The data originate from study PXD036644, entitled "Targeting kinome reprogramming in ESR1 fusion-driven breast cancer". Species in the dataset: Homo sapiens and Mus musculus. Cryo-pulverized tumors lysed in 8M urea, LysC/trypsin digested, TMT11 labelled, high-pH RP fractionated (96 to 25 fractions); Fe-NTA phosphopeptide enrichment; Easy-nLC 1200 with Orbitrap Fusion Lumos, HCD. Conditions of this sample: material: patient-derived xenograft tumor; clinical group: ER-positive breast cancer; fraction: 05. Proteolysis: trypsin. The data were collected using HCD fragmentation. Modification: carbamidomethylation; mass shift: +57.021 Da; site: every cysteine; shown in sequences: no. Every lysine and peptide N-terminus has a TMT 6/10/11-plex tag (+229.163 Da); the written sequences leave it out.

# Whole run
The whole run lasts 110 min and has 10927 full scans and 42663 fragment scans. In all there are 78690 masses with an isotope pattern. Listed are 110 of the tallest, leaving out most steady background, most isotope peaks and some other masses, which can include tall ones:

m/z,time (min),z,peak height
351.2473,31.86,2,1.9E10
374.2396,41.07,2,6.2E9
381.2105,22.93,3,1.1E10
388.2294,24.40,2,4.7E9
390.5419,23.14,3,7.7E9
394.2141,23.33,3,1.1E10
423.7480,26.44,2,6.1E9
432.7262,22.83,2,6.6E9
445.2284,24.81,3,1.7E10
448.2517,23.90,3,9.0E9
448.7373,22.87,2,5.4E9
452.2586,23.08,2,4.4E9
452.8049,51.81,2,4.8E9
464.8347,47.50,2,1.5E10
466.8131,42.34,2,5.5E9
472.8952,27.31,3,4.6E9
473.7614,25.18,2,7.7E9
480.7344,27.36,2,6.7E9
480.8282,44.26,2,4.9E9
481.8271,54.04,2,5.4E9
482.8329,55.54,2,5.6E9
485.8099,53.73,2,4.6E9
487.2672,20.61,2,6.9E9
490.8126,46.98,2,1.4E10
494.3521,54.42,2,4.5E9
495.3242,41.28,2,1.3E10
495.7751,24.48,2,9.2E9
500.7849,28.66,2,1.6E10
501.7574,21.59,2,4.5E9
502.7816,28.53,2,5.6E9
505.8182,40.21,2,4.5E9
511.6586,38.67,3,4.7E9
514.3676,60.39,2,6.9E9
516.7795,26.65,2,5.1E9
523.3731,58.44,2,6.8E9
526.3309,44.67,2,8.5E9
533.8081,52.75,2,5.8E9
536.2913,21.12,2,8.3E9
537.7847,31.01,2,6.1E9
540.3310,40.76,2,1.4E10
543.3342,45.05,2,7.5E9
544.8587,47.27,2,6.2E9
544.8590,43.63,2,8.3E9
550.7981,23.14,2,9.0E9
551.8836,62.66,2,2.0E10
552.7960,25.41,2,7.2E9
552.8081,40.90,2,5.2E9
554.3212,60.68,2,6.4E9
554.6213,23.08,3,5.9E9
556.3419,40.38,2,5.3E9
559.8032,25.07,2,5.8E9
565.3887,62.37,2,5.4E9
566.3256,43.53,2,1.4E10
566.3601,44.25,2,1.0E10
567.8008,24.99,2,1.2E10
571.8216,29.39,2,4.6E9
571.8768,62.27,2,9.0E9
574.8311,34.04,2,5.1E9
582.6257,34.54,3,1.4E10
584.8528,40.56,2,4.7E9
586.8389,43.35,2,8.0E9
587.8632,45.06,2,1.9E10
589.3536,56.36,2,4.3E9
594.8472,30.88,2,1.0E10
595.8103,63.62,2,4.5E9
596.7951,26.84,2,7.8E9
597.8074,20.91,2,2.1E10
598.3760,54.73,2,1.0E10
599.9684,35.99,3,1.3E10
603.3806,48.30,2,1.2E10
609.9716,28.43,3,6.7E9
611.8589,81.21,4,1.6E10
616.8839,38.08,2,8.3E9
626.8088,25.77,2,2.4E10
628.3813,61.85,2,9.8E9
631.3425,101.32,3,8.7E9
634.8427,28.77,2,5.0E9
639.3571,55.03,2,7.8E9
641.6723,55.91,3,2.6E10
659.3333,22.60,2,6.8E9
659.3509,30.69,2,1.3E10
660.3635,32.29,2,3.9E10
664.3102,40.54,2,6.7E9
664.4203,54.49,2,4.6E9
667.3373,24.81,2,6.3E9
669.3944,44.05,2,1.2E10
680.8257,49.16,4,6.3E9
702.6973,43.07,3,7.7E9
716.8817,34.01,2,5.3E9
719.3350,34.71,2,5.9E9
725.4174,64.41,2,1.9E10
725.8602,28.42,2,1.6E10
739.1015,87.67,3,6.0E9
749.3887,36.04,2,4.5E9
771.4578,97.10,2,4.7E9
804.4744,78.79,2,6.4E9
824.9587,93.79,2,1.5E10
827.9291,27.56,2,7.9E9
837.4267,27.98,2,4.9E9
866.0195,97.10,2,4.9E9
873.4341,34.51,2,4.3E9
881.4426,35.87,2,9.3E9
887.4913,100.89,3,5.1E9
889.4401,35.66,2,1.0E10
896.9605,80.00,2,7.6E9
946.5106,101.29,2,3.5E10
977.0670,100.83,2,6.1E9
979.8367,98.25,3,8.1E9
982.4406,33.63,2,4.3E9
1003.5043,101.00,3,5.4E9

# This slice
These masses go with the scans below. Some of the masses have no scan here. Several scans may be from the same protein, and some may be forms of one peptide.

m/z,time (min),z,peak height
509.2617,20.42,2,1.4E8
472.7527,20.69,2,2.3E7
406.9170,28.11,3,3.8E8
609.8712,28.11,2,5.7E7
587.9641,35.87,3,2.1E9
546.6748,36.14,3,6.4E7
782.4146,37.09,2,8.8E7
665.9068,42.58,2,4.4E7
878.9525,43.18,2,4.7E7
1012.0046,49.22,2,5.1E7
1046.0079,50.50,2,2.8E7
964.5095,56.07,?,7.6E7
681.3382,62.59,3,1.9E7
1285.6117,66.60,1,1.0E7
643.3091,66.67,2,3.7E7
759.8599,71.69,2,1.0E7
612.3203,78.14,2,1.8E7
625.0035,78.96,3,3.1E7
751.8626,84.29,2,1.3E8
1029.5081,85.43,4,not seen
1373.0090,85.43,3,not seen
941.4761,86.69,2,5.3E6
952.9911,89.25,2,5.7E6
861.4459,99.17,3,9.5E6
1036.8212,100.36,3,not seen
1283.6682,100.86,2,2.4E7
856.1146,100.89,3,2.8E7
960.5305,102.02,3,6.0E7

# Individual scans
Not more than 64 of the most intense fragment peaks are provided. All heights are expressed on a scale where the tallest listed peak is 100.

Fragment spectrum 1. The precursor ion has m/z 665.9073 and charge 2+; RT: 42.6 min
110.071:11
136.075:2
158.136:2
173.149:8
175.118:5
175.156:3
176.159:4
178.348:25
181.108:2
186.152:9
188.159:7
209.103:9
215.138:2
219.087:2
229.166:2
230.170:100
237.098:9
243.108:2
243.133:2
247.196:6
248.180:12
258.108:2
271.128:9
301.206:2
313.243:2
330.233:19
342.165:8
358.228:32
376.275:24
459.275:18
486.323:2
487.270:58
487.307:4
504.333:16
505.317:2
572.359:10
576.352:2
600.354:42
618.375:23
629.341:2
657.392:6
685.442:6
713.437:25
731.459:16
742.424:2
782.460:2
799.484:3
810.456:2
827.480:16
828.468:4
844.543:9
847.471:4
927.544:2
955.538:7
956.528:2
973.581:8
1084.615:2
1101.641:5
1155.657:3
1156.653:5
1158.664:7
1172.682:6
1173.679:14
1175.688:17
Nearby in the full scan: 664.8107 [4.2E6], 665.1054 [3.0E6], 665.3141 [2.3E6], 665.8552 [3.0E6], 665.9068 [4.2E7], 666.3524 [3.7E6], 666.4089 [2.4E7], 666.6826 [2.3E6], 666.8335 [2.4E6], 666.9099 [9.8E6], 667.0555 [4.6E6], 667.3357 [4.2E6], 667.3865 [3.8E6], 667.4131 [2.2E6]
Peak labels: 376.275: y_1 +K | 504.333: y_2 +Q | 618.375: y_3 +N | 731.459: y_4 +L | 844.543: y_5 +L | 973.581: y_6 +E | 358.228: b_1 +Q | 487.270: b_2 +E | 600.354: b_3 +L | 713.437: b_4 +L | 827.480: b_5 +N | 955.538: b_6 +Q | 486.323: y_2-H2O | 810.456: b_5-NH3 | 330.233: a_1 | 459.275: a_2 | 572.359: a_3 | 685.442: a_4 | 799.484: a_5 | 927.544: a_6 | 657.392: parent-NH3^2+ | 215.138: EL-CO internal | 243.108: NQ internal | 243.133: EL internal | 230.170: cleaved tag
Candidate peptides:
* QELLNQK [firm, 99%]

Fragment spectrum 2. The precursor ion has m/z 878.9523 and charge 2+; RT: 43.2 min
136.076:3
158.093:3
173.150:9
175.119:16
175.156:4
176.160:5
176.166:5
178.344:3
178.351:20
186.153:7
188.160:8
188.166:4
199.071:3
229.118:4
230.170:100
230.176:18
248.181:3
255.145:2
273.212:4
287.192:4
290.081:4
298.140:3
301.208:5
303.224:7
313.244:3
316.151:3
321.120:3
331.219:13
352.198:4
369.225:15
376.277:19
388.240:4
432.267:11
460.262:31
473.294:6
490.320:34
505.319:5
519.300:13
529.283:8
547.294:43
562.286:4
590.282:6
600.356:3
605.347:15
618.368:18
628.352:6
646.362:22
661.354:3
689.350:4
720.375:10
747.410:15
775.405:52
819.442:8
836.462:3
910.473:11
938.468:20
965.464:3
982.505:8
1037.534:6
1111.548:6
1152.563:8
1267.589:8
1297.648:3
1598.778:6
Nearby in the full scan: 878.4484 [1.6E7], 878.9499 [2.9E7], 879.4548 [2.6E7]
Peak labels: 376.277: y_1 +K | 490.320: y_2 +N | 605.347: y_3 +D | 720.375: y_4 +D | 819.442: y_5 +V | 982.505: y_6 +Y | 1111.548: y_7 +E | 1297.648: y_9 +SV | 331.219: b_1 +T | 460.262: b_2 +E | 547.294: b_3 +S | 646.362: b_4 +V | 775.405: b_5 +E | 938.468: b_6 +Y | 1037.534: b_7 +V | 1152.563: b_8 +D | 1267.589: b_9 +D | 473.294: y_2-NH3 | 529.283: b_3-H2O | 628.352: b_4-H2O | 303.224: a_1 | 432.267: a_2 | 519.300: a_3 | 618.368: a_4 | 747.410: a_5 | 910.473: a_6 | 229.118: VE internal | 298.140: ESV-H2O internal | 316.151: ESV internal | 136.076: immonium Y | 230.170: cleaved tag
Candidate peptides:
* TESVEYVDDNK [firm, 99%]

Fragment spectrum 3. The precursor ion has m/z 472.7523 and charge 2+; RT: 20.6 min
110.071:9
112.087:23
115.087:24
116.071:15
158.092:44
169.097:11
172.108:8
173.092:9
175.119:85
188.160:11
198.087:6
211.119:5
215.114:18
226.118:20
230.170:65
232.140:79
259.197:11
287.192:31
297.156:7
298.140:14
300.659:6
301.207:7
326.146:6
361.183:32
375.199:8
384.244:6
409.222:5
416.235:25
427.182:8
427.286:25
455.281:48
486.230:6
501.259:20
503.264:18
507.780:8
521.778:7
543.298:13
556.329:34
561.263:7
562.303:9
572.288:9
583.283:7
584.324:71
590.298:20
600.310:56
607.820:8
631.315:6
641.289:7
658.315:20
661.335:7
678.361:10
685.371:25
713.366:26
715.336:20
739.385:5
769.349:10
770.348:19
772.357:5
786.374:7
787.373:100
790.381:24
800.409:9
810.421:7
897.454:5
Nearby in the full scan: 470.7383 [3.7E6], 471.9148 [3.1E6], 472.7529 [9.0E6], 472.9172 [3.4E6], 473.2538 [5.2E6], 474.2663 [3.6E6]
Peak labels: 175.119: y_1 +R | 232.140: y_2 +G | 361.183: y_3 +E | 561.263: y_5 +AE | 658.315: y_6 +P | 287.192: b_1 +G | 384.244: b_2 +P | 455.281: b_3 +A | 584.324: b_4 +E | 713.366: b_5 +E | 158.092: y_1-NH3 | 215.114: y_2-NH3 | 641.289: y_6-NH3 | 259.197: a_1 | 427.286: a_3 | 556.329: a_4 | 685.371: a_5 | 298.140: PAE internal | 427.182: PAEE internal | 112.087: immonium R-NH3 | 230.170: cleaved tag
Candidate peptides:
* GPAEEGR [firm, 99%]

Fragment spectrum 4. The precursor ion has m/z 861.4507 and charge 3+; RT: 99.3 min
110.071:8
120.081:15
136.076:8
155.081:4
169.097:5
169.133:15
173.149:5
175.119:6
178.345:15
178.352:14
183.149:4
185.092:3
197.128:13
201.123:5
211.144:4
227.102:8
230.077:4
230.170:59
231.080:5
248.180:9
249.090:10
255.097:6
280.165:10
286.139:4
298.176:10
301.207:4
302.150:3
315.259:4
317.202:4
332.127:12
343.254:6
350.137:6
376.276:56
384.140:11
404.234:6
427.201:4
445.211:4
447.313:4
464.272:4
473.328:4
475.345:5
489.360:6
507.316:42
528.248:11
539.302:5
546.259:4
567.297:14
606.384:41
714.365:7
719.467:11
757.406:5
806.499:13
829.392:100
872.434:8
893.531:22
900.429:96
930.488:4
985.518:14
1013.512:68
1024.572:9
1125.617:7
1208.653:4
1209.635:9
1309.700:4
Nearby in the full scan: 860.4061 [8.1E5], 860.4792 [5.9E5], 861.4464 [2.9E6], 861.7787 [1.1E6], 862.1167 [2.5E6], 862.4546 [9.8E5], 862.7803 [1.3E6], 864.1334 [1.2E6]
Peak labels: 376.276: y_1 +K | 507.316: y_2 +M | 606.384: y_3 +V | 719.467: y_4 +I | 806.499: y_5 +S | 893.531: y_6 +S | 1024.572: y_7 +M | 1125.617: y_8 +T | 317.202: b_1 +S | 404.234: b_2 +S | 567.297: b_3 +Y | 714.365: b_4 +F | 829.392: b_5 +D | 900.429: b_6 +A | 1013.512: b_7 +I | 1209.635: b_9 +PV | 1208.653: y_9-CH4SO | 1309.700: y_10-CH4SO | 539.302: a_3 | 872.434: a_6 | 985.518: a_7 | 169.133: PV-CO internal | 183.149: IP-CO internal | 197.128: PV internal | 201.123: VT internal | 211.144: IP internal | 231.080: TM(ox)-H2O internal | 249.090: TM(ox) internal | 280.165: PVT-H2O internal | 298.176: PVT internal | 332.127: TM(ox)T-H2O internal | 350.137: TM(ox)T internal | 445.211: PVTM(ox) internal | 546.259: PVTM(ox)T internal | 120.081: immonium F | 136.076: immonium Y | 230.170: cleaved tag
Candidate peptides:
* SSYFDAIPVTM(ox)TMSSIVMK [firm, 98%]

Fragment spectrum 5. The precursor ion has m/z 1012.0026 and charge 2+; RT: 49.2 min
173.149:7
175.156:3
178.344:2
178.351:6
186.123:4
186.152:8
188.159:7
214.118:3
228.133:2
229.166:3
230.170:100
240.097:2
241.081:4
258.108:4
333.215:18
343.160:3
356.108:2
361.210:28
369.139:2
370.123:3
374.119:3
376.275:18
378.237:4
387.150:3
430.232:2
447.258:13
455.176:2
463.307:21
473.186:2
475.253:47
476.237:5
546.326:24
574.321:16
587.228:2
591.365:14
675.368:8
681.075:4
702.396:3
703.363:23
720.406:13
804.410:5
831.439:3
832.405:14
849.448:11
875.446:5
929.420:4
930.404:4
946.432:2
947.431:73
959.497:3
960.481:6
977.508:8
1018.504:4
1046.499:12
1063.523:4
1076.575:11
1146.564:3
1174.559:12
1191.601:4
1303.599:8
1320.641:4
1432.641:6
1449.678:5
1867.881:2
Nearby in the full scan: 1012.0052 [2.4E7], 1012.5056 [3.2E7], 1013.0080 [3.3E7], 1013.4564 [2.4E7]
Peak labels: 376.275: y_1 +K | 463.307: y_2 +S | 591.365: y_3 +Q | 720.406: y_4 +E | 849.448: y_5 +E | 977.508: y_6 +Q | 1076.575: y_7 +V | 1191.601: y_8 +D | 1320.641: y_9 +E | 1449.678: y_10 +E | 361.210: b_1 +M | 475.253: b_2 +N | 574.321: b_3 +V | 703.363: b_4 +E | 832.405: b_5 +E | 947.431: b_6 +D | 1046.499: b_7 +V | 1174.559: b_8 +Q | 1303.599: b_9 +E | 1432.641: b_10 +E | 702.396: y_4-H2O | 831.439: y_5-H2O | 959.497: y_6-H2O | 960.481: y_6-NH3 | 929.420: b_6-H2O | 930.404: b_6-NH3 | 333.215: a_1 | 447.258: a_2 | 546.326: a_3 | 675.368: a_4 | 804.410: a_5 | 1018.504: a_7 | 1146.564: a_8 | 186.123: NV-CO internal | 214.118: NV internal | 228.133: VQ internal | 240.097: QE-H2O internal | 258.108: QE internal | 343.160: NVE internal | 356.108: EED-H2O internal | 369.139: QEE-H2O internal | 374.119: EED internal | 387.150: QEE internal | 473.186: VEED internal | 230.170: cleaved tag
Candidate peptides:
* MNVEEDVQEEQSK [firm, 99%]

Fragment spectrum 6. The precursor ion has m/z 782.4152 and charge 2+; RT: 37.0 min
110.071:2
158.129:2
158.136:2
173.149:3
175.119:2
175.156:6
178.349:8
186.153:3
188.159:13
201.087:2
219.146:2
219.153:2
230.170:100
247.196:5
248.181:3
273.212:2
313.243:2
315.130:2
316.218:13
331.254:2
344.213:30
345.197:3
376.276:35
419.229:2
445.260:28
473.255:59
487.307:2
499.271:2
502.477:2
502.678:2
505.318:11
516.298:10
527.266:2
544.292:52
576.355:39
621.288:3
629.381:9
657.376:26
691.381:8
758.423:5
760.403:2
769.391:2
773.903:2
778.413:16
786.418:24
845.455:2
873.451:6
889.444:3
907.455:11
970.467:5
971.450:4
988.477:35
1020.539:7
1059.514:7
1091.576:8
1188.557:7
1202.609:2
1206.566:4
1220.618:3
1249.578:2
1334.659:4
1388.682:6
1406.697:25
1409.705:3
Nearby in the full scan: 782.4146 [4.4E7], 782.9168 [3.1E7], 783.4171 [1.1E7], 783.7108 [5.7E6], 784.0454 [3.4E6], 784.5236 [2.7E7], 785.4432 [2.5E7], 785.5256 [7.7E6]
Peak labels: 376.276: y_1 +K | 505.318: y_2 +E | 576.355: y_3 +A | 691.381: y_4 +D | 778.413: y_5 +S | 907.455: y_6 +E | 1020.539: y_7 +L | 1091.576: y_8 +A | 1220.618: y_9 +E | 344.213: b_1 +N | 473.255: b_2 +E | 544.292: b_3 +A | 657.376: b_4 +L | 786.418: b_5 +E | 873.451: b_6 +S | 988.477: b_7 +D | 1059.514: b_8 +A | 1188.557: b_9 +E | 487.307: y_2-H2O | 760.403: y_5-H2O | 889.444: y_6-H2O | 1202.609: y_9-H2O | 527.266: b_3-NH3 | 769.391: b_5-NH3 | 970.467: b_7-H2O | 971.450: b_7-NH3 | 316.218: a_1 | 445.260: a_2 | 516.298: a_3 | 629.381: a_4 | 758.423: a_5 | 845.455: a_6 | 773.903: parent-NH3^2+ | 201.087: EA internal | 230.170: cleaved tag
Candidate peptides:
* NEALESDAEK [firm, 99%]

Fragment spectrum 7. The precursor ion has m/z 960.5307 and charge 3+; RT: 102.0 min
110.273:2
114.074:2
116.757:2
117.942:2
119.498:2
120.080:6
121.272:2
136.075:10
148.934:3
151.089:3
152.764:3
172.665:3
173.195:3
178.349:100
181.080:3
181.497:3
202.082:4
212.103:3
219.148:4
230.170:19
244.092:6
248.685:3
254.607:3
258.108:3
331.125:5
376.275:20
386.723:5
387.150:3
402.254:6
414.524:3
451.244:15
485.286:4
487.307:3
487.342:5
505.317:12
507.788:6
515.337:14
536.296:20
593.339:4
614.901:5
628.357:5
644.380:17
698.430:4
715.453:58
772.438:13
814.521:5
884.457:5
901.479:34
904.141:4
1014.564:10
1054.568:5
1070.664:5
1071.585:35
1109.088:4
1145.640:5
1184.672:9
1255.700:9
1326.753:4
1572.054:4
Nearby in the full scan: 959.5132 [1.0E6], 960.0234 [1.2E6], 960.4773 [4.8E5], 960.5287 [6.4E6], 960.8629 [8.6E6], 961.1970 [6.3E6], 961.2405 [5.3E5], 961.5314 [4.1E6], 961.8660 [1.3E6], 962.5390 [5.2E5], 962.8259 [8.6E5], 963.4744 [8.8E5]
Peak labels: 376.275: y_1 +K | 505.317: y_2 +E | 715.453: y_4 +PL | 814.521: y_5 +V | 1054.568: y_17^2+ | 402.254: b_2 +TA | 515.337: b_3 +L | 644.380: b_4 +E | 772.438: b_5 +Q | 901.479: b_6 +E | 1014.564: b_7 +L | 1071.585: b_8 +G | 1184.672: b_9 +L | 1255.700: b_10 +A | 1326.753: b_11 +A | 487.307: y_2-H2O | 698.430: y_4-NH3 | 884.457: b_6-NH3 | 487.342: a_3 | 202.082: SN internal | 244.092: NE internal | 258.108: EQ internal | 331.125: SNE internal | 387.150: EQE internal | 120.080: immonium F | 136.075: immonium Y | 230.170: cleaved tag
Candidate peptides:
* TALEQELGLAAYFVSNEVPLEK [fair, 80%]
* TALEQELGLAAYFVSNDIPLEK [speculative, 15%]
More than one peptide fits the precursor and some of the fragments.

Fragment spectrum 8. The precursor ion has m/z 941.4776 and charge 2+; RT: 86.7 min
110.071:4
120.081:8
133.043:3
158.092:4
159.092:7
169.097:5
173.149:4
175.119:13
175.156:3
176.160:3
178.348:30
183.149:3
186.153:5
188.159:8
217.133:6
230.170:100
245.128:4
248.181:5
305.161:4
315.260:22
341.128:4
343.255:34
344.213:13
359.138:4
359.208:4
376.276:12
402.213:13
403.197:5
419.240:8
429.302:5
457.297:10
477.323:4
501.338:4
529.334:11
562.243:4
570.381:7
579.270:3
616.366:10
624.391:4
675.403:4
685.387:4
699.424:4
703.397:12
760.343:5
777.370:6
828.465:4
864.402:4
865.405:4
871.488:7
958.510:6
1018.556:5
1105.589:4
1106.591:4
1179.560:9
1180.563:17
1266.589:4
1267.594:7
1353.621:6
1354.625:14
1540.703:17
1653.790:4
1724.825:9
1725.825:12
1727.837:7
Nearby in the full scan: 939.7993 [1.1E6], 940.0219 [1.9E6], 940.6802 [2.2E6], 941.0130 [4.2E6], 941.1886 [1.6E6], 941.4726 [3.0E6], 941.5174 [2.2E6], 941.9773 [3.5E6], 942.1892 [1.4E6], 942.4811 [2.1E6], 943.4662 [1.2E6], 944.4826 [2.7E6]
Peak labels: 175.119: y_1 +R | 419.240: y_3 +PF | 579.270: y_4 +C | 777.370: y_6 +PT | 864.402: y_7 +S | 1179.560: y_10 +PAF | 1266.589: y_11 +S | 1353.621: y_12 +S | 343.255: b_1 +L | 529.334: b_2 +W | 616.366: b_3 +S | 703.397: b_4 +S | 871.488: b_6 +PA | 1018.556: b_7 +F | 1105.589: b_8 +S | 158.092: y_1-NH3 | 305.161: y_2-NH3 | 402.213: y_3-NH3 | 562.243: y_4-NH3 | 760.343: y_6-NH3 | 685.387: b_4-H2O | 315.260: a_1 | 501.338: a_2 | 675.403: a_4 | 341.128: PTC-H2O internal | 359.138: PTC internal | 403.197: SPAF internal | 120.081: immonium F | 133.043: immonium C(cam) | 159.092: immonium W | 230.170: cleaved tag | 865.405: y_7 isotope | 1106.591: b_8 isotope
Candidate peptides:
* LWSSPAFSPTCPFR [firm, 99%]
Apparently also in the isolation window: NLLEEEWNFTK, charge 2, m/z 941.01; its peaks: 376.276: y_1 | 457.297: b_2 | 477.323: y_2 | 570.381: b_3 | 624.391: y_3 | 699.424: b_4 | 828.465: b_5

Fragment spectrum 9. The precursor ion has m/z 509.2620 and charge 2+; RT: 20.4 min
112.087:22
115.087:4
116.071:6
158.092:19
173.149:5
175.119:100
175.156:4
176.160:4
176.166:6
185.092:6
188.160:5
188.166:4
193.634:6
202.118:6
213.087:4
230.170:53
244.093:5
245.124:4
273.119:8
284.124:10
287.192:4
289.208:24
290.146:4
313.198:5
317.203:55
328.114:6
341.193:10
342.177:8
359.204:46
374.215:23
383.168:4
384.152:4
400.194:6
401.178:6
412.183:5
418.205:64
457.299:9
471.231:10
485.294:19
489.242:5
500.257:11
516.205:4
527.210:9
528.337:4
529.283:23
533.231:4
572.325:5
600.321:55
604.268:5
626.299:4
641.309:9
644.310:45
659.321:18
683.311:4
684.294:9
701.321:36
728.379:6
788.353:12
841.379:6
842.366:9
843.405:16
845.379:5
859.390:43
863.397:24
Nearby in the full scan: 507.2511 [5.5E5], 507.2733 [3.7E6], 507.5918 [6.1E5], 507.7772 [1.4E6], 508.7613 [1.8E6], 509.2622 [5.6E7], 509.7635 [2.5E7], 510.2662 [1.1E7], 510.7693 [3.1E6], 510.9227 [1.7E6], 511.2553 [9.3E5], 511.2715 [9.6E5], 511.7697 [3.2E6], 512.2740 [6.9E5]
Peak labels: 175.119: y_1 +R | 290.146: y_2 +D | 418.205: y_3 +Q | 533.231: y_4 +D | 604.268: y_5 +A | 701.321: y_6 +P | 317.203: b_1 +S | 485.294: b_3 +PA | 600.321: b_4 +D | 728.379: b_5 +Q | 843.405: b_6 +D | 158.092: y_1-NH3 | 273.119: y_2-NH3 | 400.194: y_3-H2O | 401.178: y_3-NH3 | 516.205: y_4-NH3 | 683.311: y_6-H2O | 684.294: y_6-NH3 | 289.208: a_1 | 457.299: a_3 | 572.325: a_4 | 500.257: parent-H2O^2+ | 244.093: DQ internal | 284.124: PAD internal | 412.183: PADQ internal | 527.210: PADQD internal | 112.087: immonium R-NH3 | 230.170: cleaved tag
Candidate peptides:
* SPADQDR [firm, 99%]

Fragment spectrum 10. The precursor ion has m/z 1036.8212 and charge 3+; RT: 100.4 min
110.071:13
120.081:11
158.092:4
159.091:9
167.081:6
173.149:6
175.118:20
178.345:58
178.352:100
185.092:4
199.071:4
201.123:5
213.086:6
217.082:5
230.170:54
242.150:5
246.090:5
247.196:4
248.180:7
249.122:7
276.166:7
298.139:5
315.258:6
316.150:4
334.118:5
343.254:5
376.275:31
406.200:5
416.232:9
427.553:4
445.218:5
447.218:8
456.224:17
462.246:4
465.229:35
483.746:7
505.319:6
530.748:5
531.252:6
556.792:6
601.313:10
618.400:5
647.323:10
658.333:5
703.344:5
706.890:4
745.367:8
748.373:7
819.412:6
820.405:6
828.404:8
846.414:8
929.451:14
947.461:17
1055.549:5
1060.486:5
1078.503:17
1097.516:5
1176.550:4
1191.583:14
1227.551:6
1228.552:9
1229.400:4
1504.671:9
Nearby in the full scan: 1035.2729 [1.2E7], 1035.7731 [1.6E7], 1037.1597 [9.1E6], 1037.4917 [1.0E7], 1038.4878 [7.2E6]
Peak labels: 175.118: y_1 +R | 276.166: y_2 +T | 462.246: y_3 +W | 647.323: y_5 +GQ | 748.373: y_6 +T | 819.412: y_7 +A | 1227.551: y_10 +MNY | 416.232: b_2 +AD | 601.313: b_4 +GQ | 658.333: b_5 +G | 745.367: b_6 +S | 846.414: b_7 +T | 947.461: b_8 +T | 1078.503: b_9 +M | 1191.583: b_10 +L | 158.092: y_1-NH3 | 445.218: y_3-NH3 | 828.404: b_7-H2O | 929.451: b_8-H2O | 1060.486: b_9-H2O | 298.139: VDT-H2O internal | 316.150: VDT internal | 120.081: immonium F | 159.091: immonium W | 230.170: cleaved tag | 1228.552: y_10 isotope
Candidate peptides:
* ADGQGSTTMLVDTVFEMNYATGQWTR [firm, 99%]

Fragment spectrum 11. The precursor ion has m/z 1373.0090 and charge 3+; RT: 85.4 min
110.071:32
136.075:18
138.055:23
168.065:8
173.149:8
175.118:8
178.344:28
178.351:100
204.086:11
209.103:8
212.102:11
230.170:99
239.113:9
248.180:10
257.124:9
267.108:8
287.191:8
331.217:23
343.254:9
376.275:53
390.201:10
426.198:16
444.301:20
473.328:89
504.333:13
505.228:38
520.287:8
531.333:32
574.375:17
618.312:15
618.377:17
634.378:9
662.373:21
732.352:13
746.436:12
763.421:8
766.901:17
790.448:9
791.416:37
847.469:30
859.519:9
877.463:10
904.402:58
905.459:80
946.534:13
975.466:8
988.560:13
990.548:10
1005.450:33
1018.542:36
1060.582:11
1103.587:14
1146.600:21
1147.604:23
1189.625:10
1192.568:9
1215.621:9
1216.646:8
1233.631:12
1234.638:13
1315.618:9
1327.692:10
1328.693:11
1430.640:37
Peak labels: 376.275: y_1 +K | 473.328: y_2 +P | 574.375: y_3 +T | 790.448: y_5 +SE | 847.469: y_6 +G | 946.534: y_7 +V | 1060.582: y_8 +N | 1189.625: y_9 +E | 331.217: b_1 +T | 444.301: b_2 +L | 531.333: b_3 +S | 662.373: b_4 +M | 791.416: b_5 +E | 905.459: b_6 +N | 1018.542: b_7 +I | 1146.600: b_8 +Q | 1233.631: b_9 +S | 1215.621: b_9-H2O | 634.378: a_4 | 763.421: a_5 | 877.463: a_6 | 990.548: a_7 | 239.113: HE-CO internal | 257.124: NAA internal | 267.108: HE internal | 110.071: immonium H | 136.075: immonium Y | 230.170: cleaved tag | 1147.604: b_8 isotope | 1234.638: b_9 isotope
Candidate peptides:
* TLSMENIQSLNAAYATSGPMYLSDHENVGSETPK via the M+3 peak [good, 85%]
* TLSMENIQSLN(deam)AAYATSGPMYLSDHENVGSETPK via the M+2 peak [speculative, 15%]
Either deamidation, or the instrument picked a heavier isotope.

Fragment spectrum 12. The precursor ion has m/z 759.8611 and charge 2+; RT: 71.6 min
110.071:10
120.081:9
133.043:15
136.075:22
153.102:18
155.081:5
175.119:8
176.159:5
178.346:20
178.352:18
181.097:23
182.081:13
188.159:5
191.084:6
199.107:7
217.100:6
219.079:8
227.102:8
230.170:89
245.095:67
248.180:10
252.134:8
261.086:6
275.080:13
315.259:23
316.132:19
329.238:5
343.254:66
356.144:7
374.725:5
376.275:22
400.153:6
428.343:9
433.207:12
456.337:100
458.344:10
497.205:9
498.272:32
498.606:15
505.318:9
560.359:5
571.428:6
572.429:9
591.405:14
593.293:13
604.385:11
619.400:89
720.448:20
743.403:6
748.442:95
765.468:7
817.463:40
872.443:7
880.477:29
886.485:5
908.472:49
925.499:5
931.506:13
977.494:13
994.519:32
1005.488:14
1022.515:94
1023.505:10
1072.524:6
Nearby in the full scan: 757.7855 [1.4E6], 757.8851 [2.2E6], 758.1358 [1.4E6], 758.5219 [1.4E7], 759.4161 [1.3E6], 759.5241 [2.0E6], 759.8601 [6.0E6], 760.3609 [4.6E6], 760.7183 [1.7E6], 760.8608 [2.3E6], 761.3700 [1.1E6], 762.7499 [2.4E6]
Peak labels: 182.081: y_1 +Y | 400.153: y_3 +M(ox)A | 497.205: y_4 +P | 343.254: b_1 +L | 456.337: b_2 +L | 619.400: b_3 +Y | 748.442: b_4 +E | 908.472: b_5 +C | 1022.515: b_6 +N | 433.207: y_4-CH4SO | 1005.488: b_6-NH3 | 315.259: a_1 | 428.343: a_2 | 591.405: a_3 | 720.448: a_4 | 880.477: a_5 | 994.519: a_6 | 191.084: M(ox)A-CO internal | 217.100: PM(ox)-CO internal | 219.079: M(ox)A internal | 245.095: PM(ox) internal | 275.080: CN internal | 316.132: PM(ox)A internal | 133.043: immonium C(cam) | 136.075: immonium Y | 230.170: cleaved tag
Candidate peptides:
* LLYECNPM(ox)AY [good, 95%]

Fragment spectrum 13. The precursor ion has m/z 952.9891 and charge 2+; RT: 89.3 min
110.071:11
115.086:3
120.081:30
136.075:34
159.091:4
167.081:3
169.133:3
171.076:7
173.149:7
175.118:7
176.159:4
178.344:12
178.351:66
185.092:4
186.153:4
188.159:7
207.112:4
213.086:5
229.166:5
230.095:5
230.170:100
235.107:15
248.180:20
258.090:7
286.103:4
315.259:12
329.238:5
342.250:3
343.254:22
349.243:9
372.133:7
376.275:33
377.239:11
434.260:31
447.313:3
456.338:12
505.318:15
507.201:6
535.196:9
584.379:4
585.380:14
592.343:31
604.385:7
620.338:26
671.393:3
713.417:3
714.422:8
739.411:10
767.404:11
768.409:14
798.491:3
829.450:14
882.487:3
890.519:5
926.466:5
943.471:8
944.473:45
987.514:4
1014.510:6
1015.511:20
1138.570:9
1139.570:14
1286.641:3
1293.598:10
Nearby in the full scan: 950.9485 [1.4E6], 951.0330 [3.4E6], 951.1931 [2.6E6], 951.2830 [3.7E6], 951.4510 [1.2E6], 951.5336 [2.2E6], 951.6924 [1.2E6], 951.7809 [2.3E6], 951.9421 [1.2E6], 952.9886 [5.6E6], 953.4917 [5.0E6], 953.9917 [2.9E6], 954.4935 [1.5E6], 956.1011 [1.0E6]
Peak labels: 376.275: y_1 +K | 505.318: y_2 +E | 604.385: y_3 +V | 1138.570: y_7 | 377.239: b_1 +F | 434.260: b_2 +G | 620.338: b_3 +W | 767.404: b_4 +F | 349.243: a_1 | 592.343: a_3 | 739.411: a_4 | 944.473: parent-NH3^2+ | 372.133: PCN internal | 535.196: PCNY internal | 120.081: immonium F | 136.075: immonium Y | 159.091: immonium W | 230.170: cleaved tag
Candidate peptides:
* FGWFPCNYVEK [firm, 99%]

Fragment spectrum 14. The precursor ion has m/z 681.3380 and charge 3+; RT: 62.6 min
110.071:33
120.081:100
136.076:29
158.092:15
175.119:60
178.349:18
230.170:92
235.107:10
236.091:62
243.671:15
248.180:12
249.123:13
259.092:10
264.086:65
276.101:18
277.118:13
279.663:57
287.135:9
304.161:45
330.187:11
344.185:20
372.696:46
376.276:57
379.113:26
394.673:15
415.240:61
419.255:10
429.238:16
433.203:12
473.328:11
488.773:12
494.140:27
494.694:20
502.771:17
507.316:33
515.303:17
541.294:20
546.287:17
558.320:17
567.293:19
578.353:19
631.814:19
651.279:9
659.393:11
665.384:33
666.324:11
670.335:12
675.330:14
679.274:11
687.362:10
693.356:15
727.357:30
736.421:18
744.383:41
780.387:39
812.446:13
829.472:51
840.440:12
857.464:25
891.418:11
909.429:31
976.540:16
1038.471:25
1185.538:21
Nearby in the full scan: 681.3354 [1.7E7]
Peak labels: 175.119: y_1 +R | 304.161: y_2 +E | 433.203: y_3 +E | 546.287: y_4 +I | 693.356: y_5 +F | 780.387: y_6 +S | 909.429: y_7 +E | 1038.471: y_8 +E | 1185.538: y_9 +F | 558.320: b_3 +RGD | 279.663: b_3^2+ | 687.362: b_4 +E | 344.185: b_4^2+ | 744.383: b_5 +G | 372.696: b_5^2+ | 857.464: b_6 +I | 429.238: b_6^2+ | 502.771: b_7^2+ +F | 567.293: b_8^2+ +E | 631.814: b_9^2+ +E | 675.330: b_10^2+ +S | 158.092: y_1-NH3 | 287.135: y_2-NH3 | 891.418: y_7-H2O | 541.294: b_3-NH3 | 670.335: b_4-NH3 | 727.357: b_5-NH3 | 840.440: b_6-NH3 | 666.324: b_10-H2O^2+ | 829.472: a_6 | 235.107: SF internal | 249.123: FE-CO internal | 259.092: EE internal | 277.118: FE internal | 120.081: immonium F | 230.170: cleaved tag
Candidate peptides:
* RGDEGIFEESFIEER [firm, 99%]

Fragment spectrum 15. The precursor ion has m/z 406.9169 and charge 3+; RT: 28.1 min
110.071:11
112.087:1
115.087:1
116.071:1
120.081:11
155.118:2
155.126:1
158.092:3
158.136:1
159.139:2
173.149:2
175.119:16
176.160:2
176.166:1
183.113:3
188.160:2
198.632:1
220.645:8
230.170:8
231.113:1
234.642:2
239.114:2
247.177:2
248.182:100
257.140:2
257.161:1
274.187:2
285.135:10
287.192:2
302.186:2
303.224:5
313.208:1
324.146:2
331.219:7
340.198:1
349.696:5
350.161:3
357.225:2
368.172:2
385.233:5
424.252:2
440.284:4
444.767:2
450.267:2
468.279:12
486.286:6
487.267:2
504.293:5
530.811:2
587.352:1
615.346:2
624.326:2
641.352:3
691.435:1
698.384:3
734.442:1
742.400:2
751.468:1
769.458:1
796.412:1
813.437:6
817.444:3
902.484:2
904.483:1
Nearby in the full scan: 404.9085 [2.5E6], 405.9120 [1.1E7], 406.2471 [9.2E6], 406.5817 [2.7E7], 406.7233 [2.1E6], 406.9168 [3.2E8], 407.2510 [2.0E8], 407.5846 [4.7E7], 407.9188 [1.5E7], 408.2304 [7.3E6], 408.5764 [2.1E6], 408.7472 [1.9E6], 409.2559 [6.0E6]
Peak labels: 175.119: y_1 +R | 331.219: b_1 +T | 468.279: b_2 +H | 234.642: b_2^2+ | 751.468: b_5 +LVA | 444.767: b_6^2+ +H | 158.092: y_1-NH3 | 313.208: y_2-H2O | 734.442: y_6-NH3 | 450.267: b_2-H2O | 303.224: a_1 | 440.284: a_2 | 110.071: immonium H | 112.087: immonium R-NH3 | 230.170: cleaved tag
Candidate peptides:
* THLVAHRR [firm, 98%]

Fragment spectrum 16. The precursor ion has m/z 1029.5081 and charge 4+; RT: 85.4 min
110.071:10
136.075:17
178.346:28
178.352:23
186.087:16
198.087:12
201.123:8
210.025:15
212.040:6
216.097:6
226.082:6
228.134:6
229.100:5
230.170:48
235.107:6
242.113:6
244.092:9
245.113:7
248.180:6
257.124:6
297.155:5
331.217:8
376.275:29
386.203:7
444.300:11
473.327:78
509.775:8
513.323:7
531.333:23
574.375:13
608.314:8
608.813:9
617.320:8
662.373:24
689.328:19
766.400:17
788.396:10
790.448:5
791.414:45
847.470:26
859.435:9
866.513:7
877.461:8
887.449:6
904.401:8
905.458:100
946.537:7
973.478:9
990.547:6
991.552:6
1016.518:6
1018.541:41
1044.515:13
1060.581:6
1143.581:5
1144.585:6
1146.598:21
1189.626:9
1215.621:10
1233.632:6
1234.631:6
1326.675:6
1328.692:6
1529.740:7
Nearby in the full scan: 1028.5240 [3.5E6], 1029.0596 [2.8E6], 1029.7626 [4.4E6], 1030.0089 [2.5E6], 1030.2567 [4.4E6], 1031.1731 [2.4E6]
Peak labels: 376.275: y_1 +K | 473.327: y_2 +P | 574.375: y_3 +T | 790.448: y_5 +SE | 847.470: y_6 +G | 946.537: y_7 +V | 1060.581: y_8 +N | 1189.626: y_9 +E | 1326.675: y_10 +H | 331.217: b_1 +T | 444.300: b_2 +L | 531.333: b_3 +S | 662.373: b_4 +M | 791.414: b_5 +E | 905.458: b_6 +N | 1018.541: b_7 +I | 1146.598: b_8 +Q | 1233.632: b_9 +S | 513.323: b_3-H2O | 887.449: b_6-H2O | 1215.621: b_9-H2O | 877.461: a_6 | 990.547: a_7 | 186.087: NA internal | 198.087: QS-H2O internal | 201.123: LS internal | 216.097: QS internal | 226.082: EN-H2O internal | 228.134: NI internal | 229.100: PM internal | 235.107: AY internal | 242.113: SGP internal | 244.092: EN internal | 257.124: NAA internal | 386.203: SLNA internal | 110.071: immonium H | 136.075: immonium Y | 230.170: cleaved tag | 991.552: a_7 isotope | 1234.631: b_9 isotope
Candidate peptides:
* TLSMENIQSLNAAYATSGPMYLSDHENVGSETPK via the M+1 peak [firm, 99%]

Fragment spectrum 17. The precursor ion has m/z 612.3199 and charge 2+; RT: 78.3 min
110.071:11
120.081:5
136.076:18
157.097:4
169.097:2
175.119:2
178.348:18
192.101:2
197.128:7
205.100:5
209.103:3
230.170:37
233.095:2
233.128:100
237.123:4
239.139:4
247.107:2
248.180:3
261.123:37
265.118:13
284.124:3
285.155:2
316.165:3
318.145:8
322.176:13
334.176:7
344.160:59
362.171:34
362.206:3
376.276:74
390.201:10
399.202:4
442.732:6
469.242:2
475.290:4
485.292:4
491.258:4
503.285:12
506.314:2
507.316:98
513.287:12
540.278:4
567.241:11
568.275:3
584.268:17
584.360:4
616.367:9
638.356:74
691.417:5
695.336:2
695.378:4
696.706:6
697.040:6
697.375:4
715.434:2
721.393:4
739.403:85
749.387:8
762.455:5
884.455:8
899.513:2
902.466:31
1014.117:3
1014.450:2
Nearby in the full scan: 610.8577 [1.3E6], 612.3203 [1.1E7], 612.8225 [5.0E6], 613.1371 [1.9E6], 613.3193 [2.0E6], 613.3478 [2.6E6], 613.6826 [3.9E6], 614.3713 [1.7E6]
Peak labels: no ion series assigned
Candidate peptides: unassigned

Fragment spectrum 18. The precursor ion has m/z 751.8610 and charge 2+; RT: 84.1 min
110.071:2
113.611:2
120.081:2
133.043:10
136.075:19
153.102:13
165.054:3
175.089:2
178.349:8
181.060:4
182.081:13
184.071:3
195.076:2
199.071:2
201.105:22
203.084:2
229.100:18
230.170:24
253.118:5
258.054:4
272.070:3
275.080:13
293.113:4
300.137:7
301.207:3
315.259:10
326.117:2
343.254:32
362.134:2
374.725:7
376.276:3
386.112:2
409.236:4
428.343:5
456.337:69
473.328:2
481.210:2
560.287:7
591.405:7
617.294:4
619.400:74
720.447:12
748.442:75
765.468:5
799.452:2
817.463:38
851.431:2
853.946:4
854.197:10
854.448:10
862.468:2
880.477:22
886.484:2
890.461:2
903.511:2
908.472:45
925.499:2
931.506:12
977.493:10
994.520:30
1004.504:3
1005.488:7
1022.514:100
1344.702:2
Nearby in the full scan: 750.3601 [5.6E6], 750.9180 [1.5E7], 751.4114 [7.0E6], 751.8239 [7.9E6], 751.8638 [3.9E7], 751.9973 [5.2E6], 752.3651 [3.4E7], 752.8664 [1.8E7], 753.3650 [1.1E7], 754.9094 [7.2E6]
Relative to scan 12, this peptide measures about 16.00 Da lighter. The peaks in common include that scan's b_1, b_2, b_3, b_4, b_5, b_6 and y_1. Moved by the same mass: that scan's y_4 to 481.210.
Peak labels: 182.081: y_1 +Y | 253.118: y_2 +A | 481.210: y_4 +PM | 343.254: b_1 +L | 456.337: b_2 +L | 619.400: b_3 +Y | 748.442: b_4 +E | 908.472: b_5 +C | 1022.514: b_6 +N | 890.461: b_5-H2O | 1004.504: b_6-H2O | 1005.488: b_6-NH3 | 315.259: a_1 | 428.343: a_2 | 591.405: a_3 | 720.447: a_4 | 880.477: a_5 | 994.520: a_6 | 175.089: MA-CO internal | 201.105: PM-CO internal | 203.084: MA internal | 229.100: PM internal | 275.080: CN internal | 293.113: YE internal | 300.137: PMA internal | 133.043: immonium C(cam) | 136.075: immonium Y | 230.170: cleaved tag
Candidate peptides:
* LLYECNPMAY [firm, 99%]

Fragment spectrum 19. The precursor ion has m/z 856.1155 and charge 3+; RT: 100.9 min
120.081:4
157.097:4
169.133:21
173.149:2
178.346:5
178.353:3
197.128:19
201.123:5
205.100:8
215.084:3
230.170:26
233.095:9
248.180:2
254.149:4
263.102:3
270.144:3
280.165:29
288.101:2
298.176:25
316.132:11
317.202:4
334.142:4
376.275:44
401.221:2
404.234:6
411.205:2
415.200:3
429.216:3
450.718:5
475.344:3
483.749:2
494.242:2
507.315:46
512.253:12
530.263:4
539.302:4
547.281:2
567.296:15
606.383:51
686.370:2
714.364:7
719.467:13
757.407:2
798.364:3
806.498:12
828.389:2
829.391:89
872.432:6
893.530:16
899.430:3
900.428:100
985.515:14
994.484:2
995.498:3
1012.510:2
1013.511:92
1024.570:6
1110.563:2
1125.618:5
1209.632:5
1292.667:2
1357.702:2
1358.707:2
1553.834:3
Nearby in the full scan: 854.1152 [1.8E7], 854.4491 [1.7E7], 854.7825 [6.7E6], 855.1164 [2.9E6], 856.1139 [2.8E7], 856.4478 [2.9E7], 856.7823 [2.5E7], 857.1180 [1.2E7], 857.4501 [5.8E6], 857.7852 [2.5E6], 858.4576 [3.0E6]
Relative to scan 4, this peptide measures about 16.01 Da lighter. Shared peaks include that scan's y_1, y_2, y_3, y_4, y_5, y_6, y_7 and y_8.
Peak labels: 376.275: y_1 +K | 507.315: y_2 +M | 606.383: y_3 +V | 719.467: y_4 +I | 806.498: y_5 +S | 893.530: y_6 +S | 1024.570: y_7 +M | 1125.618: y_8 +T | 1357.702: y_10 +TM | 1553.834: y_12 +PV | 317.202: b_1 +S | 404.234: b_2 +S | 567.296: b_3 +Y | 714.364: b_4 +F | 829.391: b_5 +D | 900.428: b_6 +A | 1013.511: b_7 +I | 1110.563: b_8 +P | 1209.632: b_9 +V | 995.498: b_7-H2O | 1292.667: b_10-H2O | 539.302: a_3 | 686.370: a_4 | 872.432: a_6 | 985.515: a_7 | 169.133: PV-CO internal | 197.128: PV internal | 201.123: VT internal | 205.100: TM-CO internal | 215.084: TM-H2O internal | 233.095: TM internal | 263.102: FD internal | 280.165: PVT-H2O internal | 298.176: PVT internal | 316.132: TMT-H2O internal | 334.142: TMT internal | 429.216: PVTM internal | 530.263: PVTMT internal | 120.081: immonium F | 230.170: cleaved tag | 1358.707: y_10 isotope
Candidate peptides:
* SSYFDAIPVTMTMSSIVMK [firm, 99%]

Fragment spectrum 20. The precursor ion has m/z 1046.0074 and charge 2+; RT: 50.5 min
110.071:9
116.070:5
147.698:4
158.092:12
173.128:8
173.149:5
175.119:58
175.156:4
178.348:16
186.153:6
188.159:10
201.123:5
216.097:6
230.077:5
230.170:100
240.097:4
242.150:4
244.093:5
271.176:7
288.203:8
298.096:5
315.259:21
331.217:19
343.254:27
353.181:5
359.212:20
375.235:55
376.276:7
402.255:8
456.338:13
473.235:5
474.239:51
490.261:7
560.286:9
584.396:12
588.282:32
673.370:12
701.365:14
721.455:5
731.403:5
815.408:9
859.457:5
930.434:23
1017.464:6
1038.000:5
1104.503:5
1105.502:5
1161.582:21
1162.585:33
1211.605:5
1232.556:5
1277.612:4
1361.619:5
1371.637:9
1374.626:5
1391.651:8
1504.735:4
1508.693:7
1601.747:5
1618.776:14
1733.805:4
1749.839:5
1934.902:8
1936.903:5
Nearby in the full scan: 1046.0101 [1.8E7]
Peak labels: 175.119: y_1 +R | 288.203: y_2 +L | 375.235: y_3 +S | 490.261: y_4 +D | 731.403: y_6 +LQ | 859.457: y_7 +Q | 1161.582: y_10 +SSQ | 359.212: b_1 +E | 474.239: b_2 +D | 588.282: b_3 +N | 701.365: b_4 +L | 815.408: b_5 +N | 930.434: b_6 +D | 1017.464: b_7 +S | 1104.503: b_8 +S | 1232.556: b_9 +Q | 1601.747: b_12 +QLQ | 158.092: y_1-NH3 | 271.176: y_2-NH3 | 473.235: y_4-NH3 | 331.217: a_1 | 560.286: a_3 | 673.370: a_4 | 173.128: SL-CO internal | 201.123: SL internal | 216.097: SQ internal | 230.077: DN internal | 242.150: QL internal | 244.093: QD internal | 230.170: cleaved tag | 1105.502: b_8 isotope
Candidate peptides:
* EDNLNDSSQQLQDSLR [firm, 99%]

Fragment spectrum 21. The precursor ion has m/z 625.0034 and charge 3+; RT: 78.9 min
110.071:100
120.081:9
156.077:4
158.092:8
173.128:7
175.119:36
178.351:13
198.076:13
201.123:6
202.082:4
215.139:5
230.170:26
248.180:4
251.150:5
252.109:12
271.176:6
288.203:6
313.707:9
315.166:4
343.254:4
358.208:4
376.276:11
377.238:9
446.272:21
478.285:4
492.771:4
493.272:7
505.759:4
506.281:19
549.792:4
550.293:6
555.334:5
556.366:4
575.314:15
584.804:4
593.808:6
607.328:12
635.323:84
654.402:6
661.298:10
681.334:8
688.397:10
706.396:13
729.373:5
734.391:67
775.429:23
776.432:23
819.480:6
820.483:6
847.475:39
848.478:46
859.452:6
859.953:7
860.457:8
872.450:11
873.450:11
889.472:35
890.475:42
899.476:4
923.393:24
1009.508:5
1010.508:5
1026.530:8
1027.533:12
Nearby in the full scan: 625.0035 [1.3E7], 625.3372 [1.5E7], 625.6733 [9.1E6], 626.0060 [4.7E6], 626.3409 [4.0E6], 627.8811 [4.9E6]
Peak labels: 175.119: y_1 +R | 288.203: y_2 +L | 446.272: y_4 +AS | 575.314: y_5 +E | 688.397: y_6 +I | 775.429: y_7 +S | 889.472: y_8 +N | 1026.530: y_9 +H | 377.238: b_1 +F | 506.281: b_2 +E | 635.323: b_3 +E | 734.391: b_4 +V | 847.475: b_5 +L | 492.771: b_6^2+ +H | 549.792: b_7^2+ +N | 158.092: y_1-NH3 | 271.176: y_2-NH3 | 358.208: y_3-NH3 | 872.450: y_8-NH3 | 1009.508: y_9-NH3 | 478.285: a_2 | 607.328: a_3 | 706.396: a_4 | 819.480: a_5 | 173.128: SI-CO internal | 201.123: SI internal | 202.082: NS internal | 251.150: LH internal | 252.109: HN internal | 315.166: NSI internal | 110.071: immonium H | 120.081: immonium F | 230.170: cleaved tag | 776.432: y_7 isotope | 820.483: a_5 isotope | 873.450: y_8-NH3 isotope | 1010.508: y_9-NH3 isotope
Candidate peptides:
* FEEVLHNSIEASLR [firm, 99%]

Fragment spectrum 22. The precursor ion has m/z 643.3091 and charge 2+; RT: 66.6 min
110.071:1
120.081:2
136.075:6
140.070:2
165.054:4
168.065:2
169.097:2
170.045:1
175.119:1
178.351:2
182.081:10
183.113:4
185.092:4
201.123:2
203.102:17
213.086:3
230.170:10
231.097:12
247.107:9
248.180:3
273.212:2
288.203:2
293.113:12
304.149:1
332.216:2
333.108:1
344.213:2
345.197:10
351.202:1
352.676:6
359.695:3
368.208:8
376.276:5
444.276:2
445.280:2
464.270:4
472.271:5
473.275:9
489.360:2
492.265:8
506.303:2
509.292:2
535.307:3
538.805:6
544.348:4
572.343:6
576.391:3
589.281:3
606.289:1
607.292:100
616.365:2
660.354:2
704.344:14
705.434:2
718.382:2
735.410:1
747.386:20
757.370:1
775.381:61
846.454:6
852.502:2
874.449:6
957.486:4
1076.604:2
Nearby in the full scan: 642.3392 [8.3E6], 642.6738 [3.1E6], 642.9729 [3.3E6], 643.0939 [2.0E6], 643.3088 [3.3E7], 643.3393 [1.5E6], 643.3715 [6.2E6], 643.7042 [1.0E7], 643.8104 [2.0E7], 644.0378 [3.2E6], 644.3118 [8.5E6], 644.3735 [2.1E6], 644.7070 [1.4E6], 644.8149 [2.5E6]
Peak labels: 182.081: y_1 +Y | 345.197: b_1 +D | 492.265: b_2 +F | 607.292: b_3 +D | 704.344: b_4 +P | 775.381: b_5 +A | 874.449: b_6 +V | 293.113: y_2-H2O | 589.281: b_3-H2O | 757.370: b_5-H2O | 957.486: b_7-H2O | 464.270: a_2 | 747.386: a_5 | 846.454: a_6 | 169.097: PA internal | 183.113: VT-H2O internal | 185.092: DP-CO internal | 201.123: VT internal | 203.102: TE-CO internal | 213.086: DP internal | 231.097: TE internal | 120.081: immonium F | 136.075: immonium Y | 230.170: cleaved tag
Candidate peptides:
* DFDPAVTEY [firm, 99%]

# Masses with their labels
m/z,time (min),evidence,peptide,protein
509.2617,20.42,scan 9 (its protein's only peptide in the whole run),SPADQDR,SRP19 (or a close relative) (rests on one peptide)
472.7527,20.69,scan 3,GPAEEGR,GREB1
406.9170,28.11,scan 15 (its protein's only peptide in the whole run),THLVAHRR,Zfp27 (rests on one peptide)
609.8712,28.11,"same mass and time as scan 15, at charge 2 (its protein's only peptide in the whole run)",THLVAHRR,Zfp27 (rests on one peptide)
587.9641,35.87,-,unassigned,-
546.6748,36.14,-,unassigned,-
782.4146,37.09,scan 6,NEALESDAEK,GREB1
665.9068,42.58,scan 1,QELLNQK,ITSN2
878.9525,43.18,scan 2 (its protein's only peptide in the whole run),TESVEYVDDNK,Lcat (rests on one peptide)
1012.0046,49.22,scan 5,MNVEEDVQEEQSK,NOP14
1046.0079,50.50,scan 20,EDNLNDSSQQLQDSLR,ERC1
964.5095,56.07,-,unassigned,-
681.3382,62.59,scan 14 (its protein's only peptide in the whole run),RGDEGIFEESFIEER,SNX12 (rests on one peptide)
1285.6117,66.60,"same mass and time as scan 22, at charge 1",DFDPAVTEY,FBP1
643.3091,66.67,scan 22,DFDPAVTEY,FBP1
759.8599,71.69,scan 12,LLYECNPM(ox)AY,FBP1
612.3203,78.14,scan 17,unassigned,-
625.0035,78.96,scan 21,FEEVLHNSIEASLR,GREB1
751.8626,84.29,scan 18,LLYECNPMAY,FBP1
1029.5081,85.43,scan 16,TLSMENIQSLNAAYATSGPMYLSDHENVGSETPK via the M+1 peak,ERC1
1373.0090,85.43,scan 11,TLSMENIQSLNAAYATSGPMYLSDHENVGSETPK via the M+3 peak,ERC1
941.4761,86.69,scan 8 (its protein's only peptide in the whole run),LWSSPAFSPTCPFR,DENND4A (rests on one peptide)
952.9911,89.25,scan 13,FGWFPCNYVEK,ITSN2
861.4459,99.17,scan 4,SSYFDAIPVTM(ox)TMSSIVMK,LPCAT1
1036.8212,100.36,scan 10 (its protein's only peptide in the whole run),ADGQGSTTMLVDTVFEMNYATGQWTR,NELFA (rests on one peptide)
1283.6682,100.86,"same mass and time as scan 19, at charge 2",SSYFDAIPVTMTMSSIVMK,LPCAT1
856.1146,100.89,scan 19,SSYFDAIPVTMTMSSIVMK,LPCAT1
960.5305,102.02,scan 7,TALEQELGLAAYFVSNEVPLEK (uncertain),"GREB1, if the peptide is right"

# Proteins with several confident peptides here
- Scans 1 and 13: 2 peptides of Intersectin-2 (ITSN2, Q9NZM3). These scans cover residues 468-474 and 805-815 of its 1697 residues.
- Scans 3, 6 and 21: 3 peptides of Protein GREB1 (GREB1, Q4ZG55). These scans cover residues 14-27, 1084-1093 and 1165-1171 of its 1949 residues. Scan 7 may belong here too.
- Scans 11, 16 and 20: 2 peptides of ELKS/Rab6-interacting/CAST family member 1 (ERC1, Q8IUD2). These scans cover residues 53-86 and 818-833 of its 1116 residues.
- Scans 12, 18 and 22: 2 peptides of Fructose-1,6-bisphosphatase 1 (FBP1, P09467). These scans cover residues 219-227 and 278-287 of its 338 residues.